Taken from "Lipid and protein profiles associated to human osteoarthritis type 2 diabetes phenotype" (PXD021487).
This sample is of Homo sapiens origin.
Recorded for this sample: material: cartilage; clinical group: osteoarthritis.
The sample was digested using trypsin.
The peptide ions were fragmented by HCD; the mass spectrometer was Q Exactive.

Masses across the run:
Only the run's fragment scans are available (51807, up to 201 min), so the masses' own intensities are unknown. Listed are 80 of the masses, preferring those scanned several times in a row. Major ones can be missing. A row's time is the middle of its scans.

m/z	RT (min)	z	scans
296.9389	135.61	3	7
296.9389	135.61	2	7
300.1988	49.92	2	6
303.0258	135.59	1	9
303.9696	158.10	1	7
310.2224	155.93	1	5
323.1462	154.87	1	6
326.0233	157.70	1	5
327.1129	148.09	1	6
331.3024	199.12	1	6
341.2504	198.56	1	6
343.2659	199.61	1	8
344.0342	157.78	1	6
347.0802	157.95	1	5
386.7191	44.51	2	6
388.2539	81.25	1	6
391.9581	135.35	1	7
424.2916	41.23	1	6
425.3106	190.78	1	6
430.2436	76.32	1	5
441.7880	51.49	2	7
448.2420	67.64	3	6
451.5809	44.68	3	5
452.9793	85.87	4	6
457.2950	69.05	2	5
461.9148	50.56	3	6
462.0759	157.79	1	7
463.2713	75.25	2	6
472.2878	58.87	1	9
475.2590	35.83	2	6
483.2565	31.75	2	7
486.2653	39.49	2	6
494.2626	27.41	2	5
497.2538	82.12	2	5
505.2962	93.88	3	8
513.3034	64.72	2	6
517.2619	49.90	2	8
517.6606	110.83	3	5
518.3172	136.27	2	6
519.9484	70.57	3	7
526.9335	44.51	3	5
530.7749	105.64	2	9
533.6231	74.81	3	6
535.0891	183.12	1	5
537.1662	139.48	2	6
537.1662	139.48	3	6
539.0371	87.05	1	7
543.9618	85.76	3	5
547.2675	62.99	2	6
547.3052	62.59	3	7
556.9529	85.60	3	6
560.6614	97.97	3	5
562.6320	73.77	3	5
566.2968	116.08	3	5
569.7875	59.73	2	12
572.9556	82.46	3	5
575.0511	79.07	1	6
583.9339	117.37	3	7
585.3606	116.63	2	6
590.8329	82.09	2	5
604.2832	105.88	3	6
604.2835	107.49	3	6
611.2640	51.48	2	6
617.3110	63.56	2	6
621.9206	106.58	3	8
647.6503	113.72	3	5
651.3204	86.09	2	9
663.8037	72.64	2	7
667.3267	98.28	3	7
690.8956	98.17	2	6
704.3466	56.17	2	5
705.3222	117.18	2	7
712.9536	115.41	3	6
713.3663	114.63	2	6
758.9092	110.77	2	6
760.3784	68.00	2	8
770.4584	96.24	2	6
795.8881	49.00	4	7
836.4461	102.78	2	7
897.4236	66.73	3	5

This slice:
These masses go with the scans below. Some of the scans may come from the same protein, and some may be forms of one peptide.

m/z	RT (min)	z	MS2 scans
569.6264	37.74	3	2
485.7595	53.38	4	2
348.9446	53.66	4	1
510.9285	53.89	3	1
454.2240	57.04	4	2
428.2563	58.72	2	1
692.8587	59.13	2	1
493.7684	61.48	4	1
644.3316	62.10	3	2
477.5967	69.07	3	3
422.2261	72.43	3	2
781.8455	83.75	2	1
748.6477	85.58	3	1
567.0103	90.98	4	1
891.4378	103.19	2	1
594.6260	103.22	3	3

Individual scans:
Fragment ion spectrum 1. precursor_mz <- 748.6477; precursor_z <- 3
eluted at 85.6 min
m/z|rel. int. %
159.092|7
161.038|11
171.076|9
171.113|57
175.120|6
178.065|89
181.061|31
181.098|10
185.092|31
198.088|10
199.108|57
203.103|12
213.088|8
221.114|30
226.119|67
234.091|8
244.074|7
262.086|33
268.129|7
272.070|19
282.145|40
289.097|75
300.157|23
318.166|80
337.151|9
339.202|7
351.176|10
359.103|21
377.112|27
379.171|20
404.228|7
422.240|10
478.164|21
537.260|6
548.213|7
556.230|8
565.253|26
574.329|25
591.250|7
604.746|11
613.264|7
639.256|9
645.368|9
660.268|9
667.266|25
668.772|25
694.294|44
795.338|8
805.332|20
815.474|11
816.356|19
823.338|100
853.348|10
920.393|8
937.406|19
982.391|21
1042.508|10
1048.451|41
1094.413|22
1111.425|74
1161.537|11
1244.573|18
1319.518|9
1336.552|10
Fragment assignments: 221.11 -> y2 +TT; 318.17 -> y3 +P; 289.10 -> b2 +C(cam)Q; 667.27 -> b6; 853.35 -> b7 +W; 982.39 -> b8 +E; 1111.43 -> b9 +E; 604.75 -> b10(2+) +P; 1336.55 -> b11 +Q; 668.77 -> b11(2+); 203.10 -> y2-18; 300.16 -> y3-18; 272.07 -> b2-17; 1094.41 -> b9-17; 1319.52 -> b11-17; 660.27 -> b11-17(2+); 339.20 -> internal PQI; 359.10 -> internal C(cam)TD-18; 377.11 -> internal C(cam)TD; 478.16 -> internal TC(cam)TD; 565.25 -> internal PSGHW; 694.29 -> internal PSGHWE; 159.09 -> imm(W)
Sequence: C(cam)QPSGHWEEPQITC(cam)TDPTT
Conf.: almost certain, 99%

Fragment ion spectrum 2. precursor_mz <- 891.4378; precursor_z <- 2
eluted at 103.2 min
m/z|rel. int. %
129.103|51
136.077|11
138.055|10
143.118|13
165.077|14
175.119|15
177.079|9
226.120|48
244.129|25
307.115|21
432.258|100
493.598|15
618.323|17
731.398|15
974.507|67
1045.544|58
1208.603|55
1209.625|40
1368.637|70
Fragment assignments: 175.12 -> y1 +R; 432.26 -> y4 +GSL; 618.32 -> y6 +AD; 731.40 -> y7 +L; 974.51 -> y9 +GW; 1045.54 -> y10 +A; 1208.60 -> y11 +Y; 1368.64 -> y12 +C(cam); 143.12 -> a2; 244.13 -> internal DK; 136.08 -> imm(Y)
Sequence: GLDKC(cam)YAGWLADGSLR
Conf.: almost certain, 99%

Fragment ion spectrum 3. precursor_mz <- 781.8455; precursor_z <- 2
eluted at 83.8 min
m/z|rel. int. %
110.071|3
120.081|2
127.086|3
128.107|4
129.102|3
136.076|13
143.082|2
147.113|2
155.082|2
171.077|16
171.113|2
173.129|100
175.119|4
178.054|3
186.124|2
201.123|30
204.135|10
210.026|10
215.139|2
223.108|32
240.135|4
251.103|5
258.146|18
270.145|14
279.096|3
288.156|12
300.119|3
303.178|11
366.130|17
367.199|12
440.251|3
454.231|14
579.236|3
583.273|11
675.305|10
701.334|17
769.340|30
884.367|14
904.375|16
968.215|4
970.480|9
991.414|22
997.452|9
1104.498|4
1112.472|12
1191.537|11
Fragment assignments: 147.11 -> y1 +K; 204.14 -> y2 +G; 367.20 -> y3 +Y; 454.23 -> y4 +S; 583.27 -> y5 +E; 769.34 -> y7 +GE; 884.37 -> y8 +D; 997.45 -> y9 +L; 1112.47 -> y10 +D; 201.12 -> b2 +SI; 288.16 -> b3 +S; 129.10 -> y1-18; 186.12 -> y2-18; 270.15 -> b3-18; 173.13 -> a2; 223.11 -> internal SY-28; 251.10 -> internal SY; 279.10 -> internal YD; 366.13 -> internal SYD; 136.08 -> imm(Y)
Sequence: SISYDLDGEESYGK
Conf.: almost certain, 99%

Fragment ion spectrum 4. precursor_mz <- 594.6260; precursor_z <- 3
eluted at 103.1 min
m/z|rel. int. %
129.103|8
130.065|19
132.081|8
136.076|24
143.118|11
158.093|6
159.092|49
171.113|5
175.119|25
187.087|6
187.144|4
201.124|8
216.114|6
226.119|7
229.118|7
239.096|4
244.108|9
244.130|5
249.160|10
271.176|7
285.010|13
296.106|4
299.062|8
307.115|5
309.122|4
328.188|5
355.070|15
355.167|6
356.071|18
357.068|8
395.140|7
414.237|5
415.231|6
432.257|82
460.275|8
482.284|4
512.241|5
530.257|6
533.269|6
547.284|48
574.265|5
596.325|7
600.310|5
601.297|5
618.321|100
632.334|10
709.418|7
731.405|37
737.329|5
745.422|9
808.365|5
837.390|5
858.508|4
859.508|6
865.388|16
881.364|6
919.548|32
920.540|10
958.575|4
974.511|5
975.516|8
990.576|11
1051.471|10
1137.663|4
Same neutral mass as scan 2, at another charge and at about the same time. Shared peaks include that scan's y1, y4, y6, y7 and y9.
Fragment assignments: 175.12 -> y1 +R; 432.26 -> y4 +GSL; 547.28 -> y5 +D; 618.32 -> y6 +A; 731.41 -> y7 +L; 974.51 -> y9 +GW; 171.11 -> b2 +GL; 414.24 -> b4 +DK; 574.27 -> b5 +C(cam); 737.33 -> b6 +Y; 808.37 -> b7 +A; 865.39 -> b8 +G; 1051.47 -> b9 +W; 158.09 -> y1-17; 271.18 -> y2-17; 415.23 -> y4-17; 530.26 -> y5-17; 600.31 -> y6-18; 601.30 -> y6-17; 143.12 -> a2; 837.39 -> a8; 201.12 -> internal SL; 216.11 -> internal GW-28; 229.12 -> internal LD; 244.11 -> internal GW; 244.13 -> internal DK; 395.14 -> internal C(cam)YA; 136.08 -> imm(Y); 159.09 -> imm(W)
Sequence: GLDKC(cam)YAGWLADGSLR
Conf.: almost certain, 99%

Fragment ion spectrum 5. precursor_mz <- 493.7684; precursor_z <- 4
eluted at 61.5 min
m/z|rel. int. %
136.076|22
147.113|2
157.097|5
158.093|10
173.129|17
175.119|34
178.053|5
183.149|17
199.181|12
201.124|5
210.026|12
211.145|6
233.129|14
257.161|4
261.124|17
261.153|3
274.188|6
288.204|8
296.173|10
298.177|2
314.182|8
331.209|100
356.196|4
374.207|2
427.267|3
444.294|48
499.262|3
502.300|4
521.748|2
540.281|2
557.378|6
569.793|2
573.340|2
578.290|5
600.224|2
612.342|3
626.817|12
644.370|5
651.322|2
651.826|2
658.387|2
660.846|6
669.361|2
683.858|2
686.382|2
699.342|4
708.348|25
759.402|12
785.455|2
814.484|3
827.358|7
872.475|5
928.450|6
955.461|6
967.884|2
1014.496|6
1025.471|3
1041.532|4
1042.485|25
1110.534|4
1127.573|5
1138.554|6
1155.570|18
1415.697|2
Fragment assignments: 175.12 -> y1 +R; 274.19 -> y2 +V; 331.21 -> y3 +G; 444.29 -> y4 +L; 557.38 -> y5 +L; 261.12 -> b2 +YP; 374.21 -> b3 +I; 651.32 -> b12(2+); 1415.70 -> b13 +N; 708.35 -> b13(2+); 158.09 -> y1-17; 257.16 -> y2-17; 314.18 -> y3-17; 427.27 -> y4-17; 683.86 -> y13-17(2+); 356.20 -> b3-18; 699.34 -> b13-18(2+); 233.13 -> a2; 157.10 -> internal GV; 173.13 -> internal IS-28; 183.15 -> internal PI-28; 201.12 -> internal IS; 211.15 -> internal PI; 298.18 -> internal PIS; 600.22 -> internal PNC(cam)GGN; 136.08 -> imm(Y); 651.83 -> b12(2+)+i
Sequence: YPISKARPNC(cam)GGNLLGVR
Conf.: almost certain, 99%

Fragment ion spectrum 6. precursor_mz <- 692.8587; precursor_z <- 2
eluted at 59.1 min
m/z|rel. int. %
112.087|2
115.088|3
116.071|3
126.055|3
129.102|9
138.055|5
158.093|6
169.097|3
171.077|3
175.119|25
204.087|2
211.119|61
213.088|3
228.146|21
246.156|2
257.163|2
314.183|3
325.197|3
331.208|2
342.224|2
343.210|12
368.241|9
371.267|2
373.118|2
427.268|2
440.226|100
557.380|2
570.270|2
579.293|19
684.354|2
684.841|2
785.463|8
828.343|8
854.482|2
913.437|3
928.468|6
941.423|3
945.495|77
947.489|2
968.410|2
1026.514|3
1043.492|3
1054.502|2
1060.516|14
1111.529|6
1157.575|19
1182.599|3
Fragment assignments: 175.12 -> y1 +R; 945.50 -> y7; 1060.52 -> y8 +D; 1157.58 -> y9 +P; 579.29 -> y9(2+); 228.15 -> b2 +AR; 325.20 -> b3 +P; 440.23 -> b4 +D; 158.09 -> y1-17; 928.47 -> y7-17; 1043.49 -> y8-17; 211.12 -> b2-17; 684.35 -> parent-17(2+); 213.09 -> internal PD; 257.16 -> internal QK; 112.09 -> imm(R-17)
Sequence: ARPDNERQKDR
Conf.: highly likely, 85%

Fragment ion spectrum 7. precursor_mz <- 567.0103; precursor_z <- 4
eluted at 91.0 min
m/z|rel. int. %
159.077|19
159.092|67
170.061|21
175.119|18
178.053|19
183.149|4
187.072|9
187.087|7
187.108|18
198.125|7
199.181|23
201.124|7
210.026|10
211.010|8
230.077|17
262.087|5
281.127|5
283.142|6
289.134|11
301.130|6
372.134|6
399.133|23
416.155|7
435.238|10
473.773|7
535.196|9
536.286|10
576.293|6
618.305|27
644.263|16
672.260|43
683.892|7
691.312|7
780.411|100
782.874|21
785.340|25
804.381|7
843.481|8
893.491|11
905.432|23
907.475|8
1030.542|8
Fragment assignments: 435.24 -> y3 +C(cam)KK; 536.29 -> y4 +T; 780.41 -> y6 +PF; 893.49 -> y7 +L; 1030.54 -> y8 +H; 782.87 -> y12(2+); 187.07 -> b2 +GE; 159.08 -> a2; 372.13 -> internal PC(cam)N; 416.16 -> internal WND; 535.20 -> internal PC(cam)NY; 672.26 -> internal PC(cam)NYH; 785.34 -> internal PC(cam)NYHL; 159.09 -> imm(W)
Sequence: GEWNDVPC(cam)NYHLPFTC(cam)KK
Conf.: highly likely, 90%

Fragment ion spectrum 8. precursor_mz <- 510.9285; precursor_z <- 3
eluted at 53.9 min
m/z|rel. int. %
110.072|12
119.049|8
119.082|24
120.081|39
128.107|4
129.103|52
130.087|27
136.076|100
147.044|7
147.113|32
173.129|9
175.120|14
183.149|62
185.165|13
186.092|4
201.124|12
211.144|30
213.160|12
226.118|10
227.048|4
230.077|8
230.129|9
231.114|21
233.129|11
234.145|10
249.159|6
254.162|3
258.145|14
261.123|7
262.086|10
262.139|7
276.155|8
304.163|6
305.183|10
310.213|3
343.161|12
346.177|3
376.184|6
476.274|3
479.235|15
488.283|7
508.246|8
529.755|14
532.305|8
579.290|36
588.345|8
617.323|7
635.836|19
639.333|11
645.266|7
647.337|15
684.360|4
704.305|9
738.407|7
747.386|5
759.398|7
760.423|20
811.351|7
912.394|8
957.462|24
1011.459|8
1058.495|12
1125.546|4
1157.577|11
Fragment assignments: 147.11 -> y1 +K; 262.14 -> y2 +D; 376.18 -> y4 +GG; 704.31 -> y7 +PAC(cam); 957.46 -> y9 +PR; 479.24 -> y9(2+); 1058.50 -> y10 +T; 529.76 -> y10(2+); 1157.58 -> y11 +V; 579.29 -> y11(2+); 635.84 -> y12(2+) +I; 684.36 -> y13(2+) +P; 261.12 -> b2 +YP; 129.10 -> y1-18; 130.09 -> y1-17; 233.13 -> a2; 230.08 -> internal GGD; 310.21 -> internal PIV; 136.08 -> imm(Y)
Sequence: YPIVTPRPAC(cam)GGDK
Conf.: almost certain, 99%

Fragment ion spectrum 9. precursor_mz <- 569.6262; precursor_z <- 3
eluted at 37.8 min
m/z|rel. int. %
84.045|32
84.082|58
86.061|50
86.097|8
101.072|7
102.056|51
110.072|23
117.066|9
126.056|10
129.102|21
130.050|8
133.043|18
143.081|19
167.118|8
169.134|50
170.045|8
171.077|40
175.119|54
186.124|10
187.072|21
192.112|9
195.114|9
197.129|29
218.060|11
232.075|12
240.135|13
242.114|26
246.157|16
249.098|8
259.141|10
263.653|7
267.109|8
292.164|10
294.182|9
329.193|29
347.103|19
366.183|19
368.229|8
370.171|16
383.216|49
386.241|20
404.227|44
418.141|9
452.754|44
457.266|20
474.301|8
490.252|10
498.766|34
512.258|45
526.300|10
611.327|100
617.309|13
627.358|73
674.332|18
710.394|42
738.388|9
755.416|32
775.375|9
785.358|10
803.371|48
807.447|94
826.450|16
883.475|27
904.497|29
Fragment assignments: 175.12 -> y1 +R; 246.16 -> y2 +A; 383.22 -> y3 +H; 192.11 -> y3(2+); 512.26 -> y4 +E; 611.33 -> y5 +V; 710.39 -> y6 +V; 807.45 -> y7 +P; 404.23 -> y7(2+); 904.50 -> y8 +P; 452.75 -> y8(2+); 186.12 -> b2 +KG; 386.24 -> b4 +TV; 617.31 -> b6 +AC(cam); 674.33 -> b7 +G; 803.37 -> b8 +E; 368.23 -> b4-18; 785.36 -> b8-18; 775.38 -> a8; 167.12 -> internal PP-28; 169.13 -> internal PV-28; 187.07 -> internal GE; 195.11 -> internal PP; 197.13 -> internal PV; 218.06 -> internal C(cam)G; 232.08 -> internal AC(cam); 249.10 -> internal EH-18; 267.11 -> internal EH; 294.18 -> internal PPV; 347.10 -> internal C(cam)GE; 418.14 -> internal AC(cam)GE; 84.05 -> imm(E-18); 84.08 -> imm(K-17); 102.06 -> imm(E); 110.07 -> imm(H); 133.04 -> imm(C(cam))
Sequence: KGTVAC(cam)GEPPVVEHAR
Conf.: almost certain, 99%

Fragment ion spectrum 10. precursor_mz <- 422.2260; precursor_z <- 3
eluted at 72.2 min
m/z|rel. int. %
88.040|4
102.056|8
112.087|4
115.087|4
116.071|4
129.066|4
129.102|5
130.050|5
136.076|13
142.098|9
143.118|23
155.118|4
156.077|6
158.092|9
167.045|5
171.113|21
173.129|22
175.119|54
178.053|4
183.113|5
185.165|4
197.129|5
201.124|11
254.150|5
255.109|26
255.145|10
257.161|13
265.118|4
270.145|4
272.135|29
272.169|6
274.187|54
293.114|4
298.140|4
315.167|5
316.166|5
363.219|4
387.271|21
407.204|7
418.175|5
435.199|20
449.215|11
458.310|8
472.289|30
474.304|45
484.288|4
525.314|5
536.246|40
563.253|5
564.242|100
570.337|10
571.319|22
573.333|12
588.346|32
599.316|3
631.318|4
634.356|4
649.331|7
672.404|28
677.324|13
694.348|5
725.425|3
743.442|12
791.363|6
Fragment assignments: 175.12 -> y1 +R; 274.19 -> y2 +V; 387.27 -> y3 +L; 474.30 -> y4 +S; 588.35 -> y5 +N; 272.14 -> b2 +DR; 435.20 -> b3 +Y; 564.24 -> b4 +E; 677.32 -> b5 +I; 791.36 -> b6 +N; 158.09 -> y1-17; 257.16 -> y2-17; 570.34 -> y5-18; 571.32 -> y5-17; 255.11 -> b2-17; 418.18 -> b3-17; 88.04 -> a1; 407.20 -> a3; 536.25 -> a4; 649.33 -> a5; 173.13 -> internal SL-28; 183.11 -> internal SL-18; 201.12 -> internal SL; 265.12 -> internal YE-28; 293.11 -> internal YE; 315.17 -> internal INS; 449.22 -> internal RYE; 102.06 -> imm(E); 112.09 -> imm(R-17); 136.08 -> imm(Y)
Sequence: DRYEINSLVR
Conf.: almost certain, 99%

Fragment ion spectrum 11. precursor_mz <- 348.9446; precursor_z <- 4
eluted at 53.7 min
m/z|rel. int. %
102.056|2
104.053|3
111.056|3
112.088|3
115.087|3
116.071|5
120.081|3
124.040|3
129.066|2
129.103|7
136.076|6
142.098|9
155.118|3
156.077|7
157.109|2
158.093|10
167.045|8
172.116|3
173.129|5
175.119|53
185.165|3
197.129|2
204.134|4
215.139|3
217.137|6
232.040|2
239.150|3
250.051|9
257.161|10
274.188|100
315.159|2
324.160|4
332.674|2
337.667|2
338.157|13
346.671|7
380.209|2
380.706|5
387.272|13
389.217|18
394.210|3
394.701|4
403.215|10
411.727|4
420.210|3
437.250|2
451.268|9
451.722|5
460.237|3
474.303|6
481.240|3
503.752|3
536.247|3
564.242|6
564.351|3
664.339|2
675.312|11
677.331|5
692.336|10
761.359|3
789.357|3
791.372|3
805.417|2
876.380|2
Compared with scan 10, the neutral mass is about 128.09 Da heavier. The peaks in common include that scan's y1, y2, y3 and y4. Shifted by that mass: scan 10's b4 to 692.34 (b5 here), b5 to 805.42 (b6 here).
Fragment assignments: 175.12 -> y1 +R; 274.19 -> y2 +V; 387.27 -> y3 +L; 474.30 -> y4 +S; 692.34 -> b5; 346.67 -> b5(2+); 805.42 -> b6 +I; 403.22 -> b6(2+); 460.24 -> b7(2+) +N; 503.75 -> b8(2+) +S; 157.11 -> y1-18; 158.09 -> y1-17; 257.16 -> y2-17; 675.31 -> b5-17; 337.67 -> b5-18(2+); 338.16 -> b5-17(2+); 394.21 -> b6-18(2+); 394.70 -> b6-17(2+); 451.72 -> b7-17(2+); 664.34 -> a5; 564.24 -> internal DRYE; 102.06 -> imm(E); 112.09 -> imm(R-17); 136.08 -> imm(Y)
Sequence: KDRYEINSLVR
Conf.: almost certain, 99%

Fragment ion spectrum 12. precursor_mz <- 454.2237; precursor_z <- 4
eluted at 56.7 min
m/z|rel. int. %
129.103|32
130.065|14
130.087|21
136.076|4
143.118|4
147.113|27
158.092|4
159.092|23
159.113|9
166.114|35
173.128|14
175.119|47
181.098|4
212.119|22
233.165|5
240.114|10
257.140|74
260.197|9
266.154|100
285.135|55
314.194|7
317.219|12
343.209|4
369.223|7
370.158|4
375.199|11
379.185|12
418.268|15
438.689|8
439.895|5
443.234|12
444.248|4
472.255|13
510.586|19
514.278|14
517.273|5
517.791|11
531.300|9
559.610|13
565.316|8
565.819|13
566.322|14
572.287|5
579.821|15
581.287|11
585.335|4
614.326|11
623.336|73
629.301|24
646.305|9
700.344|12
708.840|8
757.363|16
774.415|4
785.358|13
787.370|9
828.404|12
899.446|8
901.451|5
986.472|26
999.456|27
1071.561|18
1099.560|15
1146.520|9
Fragment assignments: 175.12 -> y1 +R; 166.11 -> y2(2+) +R; 531.30 -> y4 +AE; 266.15 -> y4(2+); 581.29 -> y9(2+); 439.90 -> y10(3+) +R; 510.59 -> y12(3+) +PD; 559.61 -> y13(3+) +F; 285.14 -> b2 +HF; 158.09 -> y1-17; 314.19 -> y2-17; 443.23 -> y3-17; 514.28 -> y4-17; 629.30 -> y5-17; 572.29 -> y9-18(2+); 257.14 -> a2; 785.36 -> internal PDRETW; 159.09 -> imm(W)
Sequence: HFPDRETWVDAERR
Conf.: almost certain, 99%

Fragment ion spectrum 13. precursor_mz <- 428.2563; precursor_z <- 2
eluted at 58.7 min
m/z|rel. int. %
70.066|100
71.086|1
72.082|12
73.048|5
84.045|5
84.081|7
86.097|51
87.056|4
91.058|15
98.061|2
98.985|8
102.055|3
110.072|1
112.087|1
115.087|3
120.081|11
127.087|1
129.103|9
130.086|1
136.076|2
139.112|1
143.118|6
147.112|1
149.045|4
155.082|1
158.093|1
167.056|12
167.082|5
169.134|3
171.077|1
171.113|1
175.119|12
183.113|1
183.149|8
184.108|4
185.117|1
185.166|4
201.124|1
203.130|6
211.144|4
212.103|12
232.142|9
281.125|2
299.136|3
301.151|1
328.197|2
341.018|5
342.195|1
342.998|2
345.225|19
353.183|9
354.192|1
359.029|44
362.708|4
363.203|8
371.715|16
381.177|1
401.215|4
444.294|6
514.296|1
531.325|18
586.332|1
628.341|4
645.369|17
Fragment assignments: 175.12 -> y1 +R; 232.14 -> y2 +G; 345.23 -> y3 +L; 444.29 -> y4 +V; 531.33 -> y5 +S; 645.37 -> y6 +N; 371.72 -> y7(2+) +P; 211.14 -> b2 +LP; 158.09 -> y1-17; 328.20 -> y3-17; 514.30 -> y5-17; 628.34 -> y6-17; 362.71 -> y7-18(2+); 363.20 -> y7-17(2+); 183.15 -> a2; 143.12 -> internal LG-28; 171.11 -> internal LG; 184.11 -> internal PN-28; 212.10 -> internal PN; 281.13 -> internal PNS-18; 299.14 -> internal PNS; 301.15 -> internal NSV; 70.07 -> imm(P); 72.08 -> imm(V); 86.10 -> imm(L/I); 87.06 -> imm(N); 112.09 -> imm(R-17)
Sequence: LPNSVLGR
Conf.: almost certain, 99%

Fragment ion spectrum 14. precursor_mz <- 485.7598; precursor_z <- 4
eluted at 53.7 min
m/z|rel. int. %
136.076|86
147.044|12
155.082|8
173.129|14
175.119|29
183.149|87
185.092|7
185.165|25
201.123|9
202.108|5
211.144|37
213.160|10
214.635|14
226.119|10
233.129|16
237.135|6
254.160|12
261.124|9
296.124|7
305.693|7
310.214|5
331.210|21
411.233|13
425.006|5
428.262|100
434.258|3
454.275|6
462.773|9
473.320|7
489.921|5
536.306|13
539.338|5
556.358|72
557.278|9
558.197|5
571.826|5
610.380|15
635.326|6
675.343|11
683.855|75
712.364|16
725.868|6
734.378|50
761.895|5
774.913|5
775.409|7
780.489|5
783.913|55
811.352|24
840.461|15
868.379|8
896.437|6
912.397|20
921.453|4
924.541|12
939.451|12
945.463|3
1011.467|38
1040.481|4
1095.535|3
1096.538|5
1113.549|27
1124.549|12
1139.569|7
Against scan 8, the neutral mass is about 409.25 Da heavier. Recurring here: that scan's b2. Shifted by that mass, divided by the ion's charge: scan 8's y1 to 556.36 (y5 here), y7 to 1113.55 (y11 here), y9(2+) to 683.86 (y13(2+) here), y10(2+) to 734.38 (y14(2+) here), y11(2+) to 783.91 (y15(2+) here).
Fragment assignments: 175.12 -> y1 +R; 331.21 -> y3 +GV; 428.26 -> y4 +P; 214.64 -> y4(2+); 556.36 -> y5 +K; 945.46 -> y9; 1113.55 -> y11 +PA; 557.28 -> y11(2+); 683.86 -> y13(2+) +PR; 734.38 -> y14(2+) +T; 489.92 -> y14(3+); 783.91 -> y15(2+) +V; 840.46 -> y16(2+) +I; 261.12 -> b2 +YP; 462.77 -> b8(2+); 635.33 -> b12(2+); 411.23 -> y4-17; 1095.54 -> y11-18; 675.34 -> y13-17(2+); 725.87 -> y14-17(2+); 774.91 -> y15-18(2+); 233.13 -> a2; 155.08 -> internal PG; 173.13 -> internal VT-28; 183.15 -> internal PI-28; 185.17 -> internal IV-28; 201.12 -> internal VT; 211.14 -> internal PI; 213.16 -> internal IV; 254.16 -> internal PR; 310.21 -> internal PIV; 454.28 -> internal VTPR; 558.20 -> internal PAC(cam)GGD; 136.08 -> imm(Y); 775.41 -> y15-18(2+)+i
Sequence: YPIVTPRPAC(cam)GGDKPGVR
Conf.: almost certain, 99%

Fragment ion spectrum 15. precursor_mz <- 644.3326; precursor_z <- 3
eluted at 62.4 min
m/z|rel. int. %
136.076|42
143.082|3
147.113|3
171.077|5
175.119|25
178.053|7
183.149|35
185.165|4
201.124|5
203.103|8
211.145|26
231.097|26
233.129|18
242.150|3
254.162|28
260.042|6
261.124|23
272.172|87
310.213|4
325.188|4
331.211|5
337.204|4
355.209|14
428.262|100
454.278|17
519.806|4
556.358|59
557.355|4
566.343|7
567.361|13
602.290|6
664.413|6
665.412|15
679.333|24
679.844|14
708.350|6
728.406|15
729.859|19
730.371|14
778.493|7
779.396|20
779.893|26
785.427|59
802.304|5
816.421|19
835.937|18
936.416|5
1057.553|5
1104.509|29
Against scan 14, the neutral mass is about 9.03 Da lighter. The peaks in common include scan 14's b2, y1, y3, y4 and y5. Moved by the same mass, divided by the ion's charge: that scan's y9 to 936.42, y11 to 1104.51, y13(2+) to 679.33, y14(2+) to 729.86, y15(2+) to 779.40.
Fragment assignments: 175.12 -> y1 +R; 331.21 -> y3 +GV; 428.26 -> y4 +P; 556.36 -> y5 +K; 728.41 -> y7 +GD; 785.43 -> y8 +G; 936.42 -> y9 +C(triox); 1104.51 -> y11 +PA; 679.33 -> y13(2+) +PR; 729.86 -> y14(2+) +T; 779.40 -> y15(2+) +V; 835.94 -> y16(2+) +I; 261.12 -> b2 +YP; 602.29 -> b11(2+); 233.13 -> a2; 183.15 -> internal PI-28; 201.12 -> internal VT; 211.15 -> internal PI; 254.16 -> internal PR; 310.21 -> internal PIV; 355.21 -> internal TPR; 454.28 -> internal VTPR; 664.41 -> internal PIVTPR; 136.08 -> imm(Y); 779.89 -> y15(2+)+i
Sequence: YPIVTPRPAC(triox)GGDKPGVR
Conf.: highly likely, 90%

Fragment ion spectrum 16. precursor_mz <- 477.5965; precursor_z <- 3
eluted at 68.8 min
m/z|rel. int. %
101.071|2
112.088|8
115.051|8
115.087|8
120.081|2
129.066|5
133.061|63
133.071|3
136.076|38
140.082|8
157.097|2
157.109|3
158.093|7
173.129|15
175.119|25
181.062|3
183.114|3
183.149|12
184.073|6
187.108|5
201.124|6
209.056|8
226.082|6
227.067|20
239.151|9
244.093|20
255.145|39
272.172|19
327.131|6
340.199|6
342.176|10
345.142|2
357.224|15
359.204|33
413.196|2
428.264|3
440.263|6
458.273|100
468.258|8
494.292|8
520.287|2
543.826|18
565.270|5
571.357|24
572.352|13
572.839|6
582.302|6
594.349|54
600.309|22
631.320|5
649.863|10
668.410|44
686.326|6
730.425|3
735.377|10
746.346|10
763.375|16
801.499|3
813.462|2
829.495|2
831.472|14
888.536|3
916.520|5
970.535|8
Fragment assignments: 175.12 -> y1 +R; 272.17 -> y2 +P; 359.20 -> y3 +S; 458.27 -> y4 +V; 571.36 -> y5 +I; 668.41 -> y6 +P; 831.47 -> y7 +Y; 494.29 -> y8(2+) +R; 543.83 -> y9(2+) +V; 594.35 -> y10(2+) +T; 244.09 -> b2 +DQ; 345.14 -> b3 +T; 600.31 -> b5 +VR; 763.38 -> b6 +Y; 157.11 -> y1-18; 158.09 -> y1-17; 255.15 -> y2-17; 342.18 -> y3-17; 440.26 -> y4-18; 813.46 -> y7-18; 649.86 -> y11-17(2+); 226.08 -> b2-18; 227.07 -> b2-17; 327.13 -> b3-18; 582.30 -> b5-18; 746.35 -> b6-17; 735.38 -> a6; 173.13 -> internal TV-28; 183.11 -> internal TV-18; 187.11 -> internal VS; 201.12 -> internal TV; 357.22 -> internal TVR; 520.29 -> internal TVRY; 101.07 -> imm(Q); 112.09 -> imm(R-17); 136.08 -> imm(Y)
Sequence: DQTVRYPIVSPR
Conf.: almost certain, 99%

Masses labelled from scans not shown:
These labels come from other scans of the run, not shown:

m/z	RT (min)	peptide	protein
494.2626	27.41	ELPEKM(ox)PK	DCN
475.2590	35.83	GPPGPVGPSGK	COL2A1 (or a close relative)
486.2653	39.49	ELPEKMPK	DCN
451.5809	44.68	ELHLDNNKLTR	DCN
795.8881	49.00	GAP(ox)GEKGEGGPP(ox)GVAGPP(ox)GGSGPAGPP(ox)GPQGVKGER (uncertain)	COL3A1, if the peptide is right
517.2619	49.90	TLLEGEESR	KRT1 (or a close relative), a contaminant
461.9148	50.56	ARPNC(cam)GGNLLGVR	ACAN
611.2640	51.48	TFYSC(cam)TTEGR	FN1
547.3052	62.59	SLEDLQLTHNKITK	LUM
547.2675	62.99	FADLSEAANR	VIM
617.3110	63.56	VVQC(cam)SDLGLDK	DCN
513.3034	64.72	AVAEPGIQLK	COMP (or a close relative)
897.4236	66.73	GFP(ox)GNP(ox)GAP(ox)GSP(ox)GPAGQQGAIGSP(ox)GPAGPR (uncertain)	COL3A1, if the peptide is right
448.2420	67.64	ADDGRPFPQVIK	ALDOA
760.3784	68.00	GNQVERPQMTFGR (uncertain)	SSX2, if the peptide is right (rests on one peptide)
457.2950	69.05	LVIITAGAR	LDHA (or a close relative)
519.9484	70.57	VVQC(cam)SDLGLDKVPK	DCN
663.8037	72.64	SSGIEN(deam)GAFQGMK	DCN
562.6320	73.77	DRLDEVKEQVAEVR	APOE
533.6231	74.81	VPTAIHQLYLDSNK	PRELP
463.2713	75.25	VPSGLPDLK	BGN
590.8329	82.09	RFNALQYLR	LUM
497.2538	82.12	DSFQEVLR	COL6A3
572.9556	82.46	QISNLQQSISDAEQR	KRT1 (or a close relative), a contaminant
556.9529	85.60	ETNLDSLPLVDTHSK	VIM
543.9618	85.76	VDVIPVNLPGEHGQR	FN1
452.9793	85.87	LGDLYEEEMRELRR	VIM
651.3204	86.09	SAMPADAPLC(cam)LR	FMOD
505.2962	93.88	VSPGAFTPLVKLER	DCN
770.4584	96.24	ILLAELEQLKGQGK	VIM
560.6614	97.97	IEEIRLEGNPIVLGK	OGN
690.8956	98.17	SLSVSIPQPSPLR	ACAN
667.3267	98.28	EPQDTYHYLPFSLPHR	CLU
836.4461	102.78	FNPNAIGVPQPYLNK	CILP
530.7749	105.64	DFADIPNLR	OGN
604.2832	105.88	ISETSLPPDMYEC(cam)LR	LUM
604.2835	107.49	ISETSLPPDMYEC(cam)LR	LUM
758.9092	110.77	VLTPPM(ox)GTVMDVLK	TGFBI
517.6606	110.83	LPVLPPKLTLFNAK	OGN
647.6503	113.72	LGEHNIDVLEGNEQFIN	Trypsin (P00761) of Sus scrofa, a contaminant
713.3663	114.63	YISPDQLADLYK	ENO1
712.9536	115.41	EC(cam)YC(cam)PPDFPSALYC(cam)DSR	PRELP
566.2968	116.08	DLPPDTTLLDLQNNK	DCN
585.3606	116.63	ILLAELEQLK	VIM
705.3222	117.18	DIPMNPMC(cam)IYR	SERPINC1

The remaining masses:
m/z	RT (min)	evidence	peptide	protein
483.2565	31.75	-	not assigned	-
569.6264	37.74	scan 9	KGTVAC(cam)GEPPVVEHAR	ACAN
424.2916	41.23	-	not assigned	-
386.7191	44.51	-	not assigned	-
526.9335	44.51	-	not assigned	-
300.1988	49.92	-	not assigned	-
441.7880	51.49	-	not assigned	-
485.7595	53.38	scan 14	YPIVTPRPAC(cam)GGDKPGVR	ACAN
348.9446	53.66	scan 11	KDRYEINSLVR	ACAN
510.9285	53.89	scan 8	YPIVTPRPAC(cam)GGDK	ACAN
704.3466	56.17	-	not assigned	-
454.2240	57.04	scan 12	HFPDRETWVDAERR	ACAN
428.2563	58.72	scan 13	LPNSVLGR	EHD2
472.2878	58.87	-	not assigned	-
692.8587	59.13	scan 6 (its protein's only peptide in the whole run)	ARPDNERQKDR	TRAF3IP1 (rests on one peptide)
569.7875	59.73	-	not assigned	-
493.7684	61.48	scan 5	YPISKARPNC(cam)GGNLLGVR	ACAN
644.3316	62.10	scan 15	YPIVTPRPAC(triox)GGDKPGVR	ACAN
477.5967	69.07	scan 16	DQTVRYPIVSPR	ACAN
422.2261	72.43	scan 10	DRYEINSLVR	ACAN
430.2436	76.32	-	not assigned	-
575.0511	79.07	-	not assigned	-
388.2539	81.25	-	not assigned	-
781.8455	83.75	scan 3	SISYDLDGEESYGK	FIBIN
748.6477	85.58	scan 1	C(cam)QPSGHWEEPQITC(cam)TDPTT	ACAN
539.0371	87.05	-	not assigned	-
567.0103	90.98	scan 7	GEWNDVPC(cam)NYHLPFTC(cam)KK	ACAN
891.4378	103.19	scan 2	GLDKC(cam)YAGWLADGSLR	ACAN
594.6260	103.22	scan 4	GLDKC(cam)YAGWLADGSLR	ACAN
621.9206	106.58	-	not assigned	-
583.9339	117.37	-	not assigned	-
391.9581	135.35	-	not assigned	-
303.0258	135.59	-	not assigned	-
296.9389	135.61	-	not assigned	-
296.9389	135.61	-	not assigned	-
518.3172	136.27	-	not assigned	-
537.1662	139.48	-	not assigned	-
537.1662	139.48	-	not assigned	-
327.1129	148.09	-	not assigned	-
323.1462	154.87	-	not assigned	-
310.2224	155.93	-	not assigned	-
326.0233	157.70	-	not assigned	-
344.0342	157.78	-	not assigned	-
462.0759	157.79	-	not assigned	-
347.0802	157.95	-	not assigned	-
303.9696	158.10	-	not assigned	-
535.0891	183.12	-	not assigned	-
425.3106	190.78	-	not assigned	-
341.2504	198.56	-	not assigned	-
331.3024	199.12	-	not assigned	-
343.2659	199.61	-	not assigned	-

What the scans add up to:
- Scans 1, 2, 4, 5, 7, 8, 9, 10, 11, 12, 14, 15 and 16: 11 peptides of Aggrecan core protein (ACAN, P16112). These scans cover residues 309-326, 531-542, 618-651, 2334-2347, 2425-2457, 2463-2473 and 2490-2508 of its 2530 residues.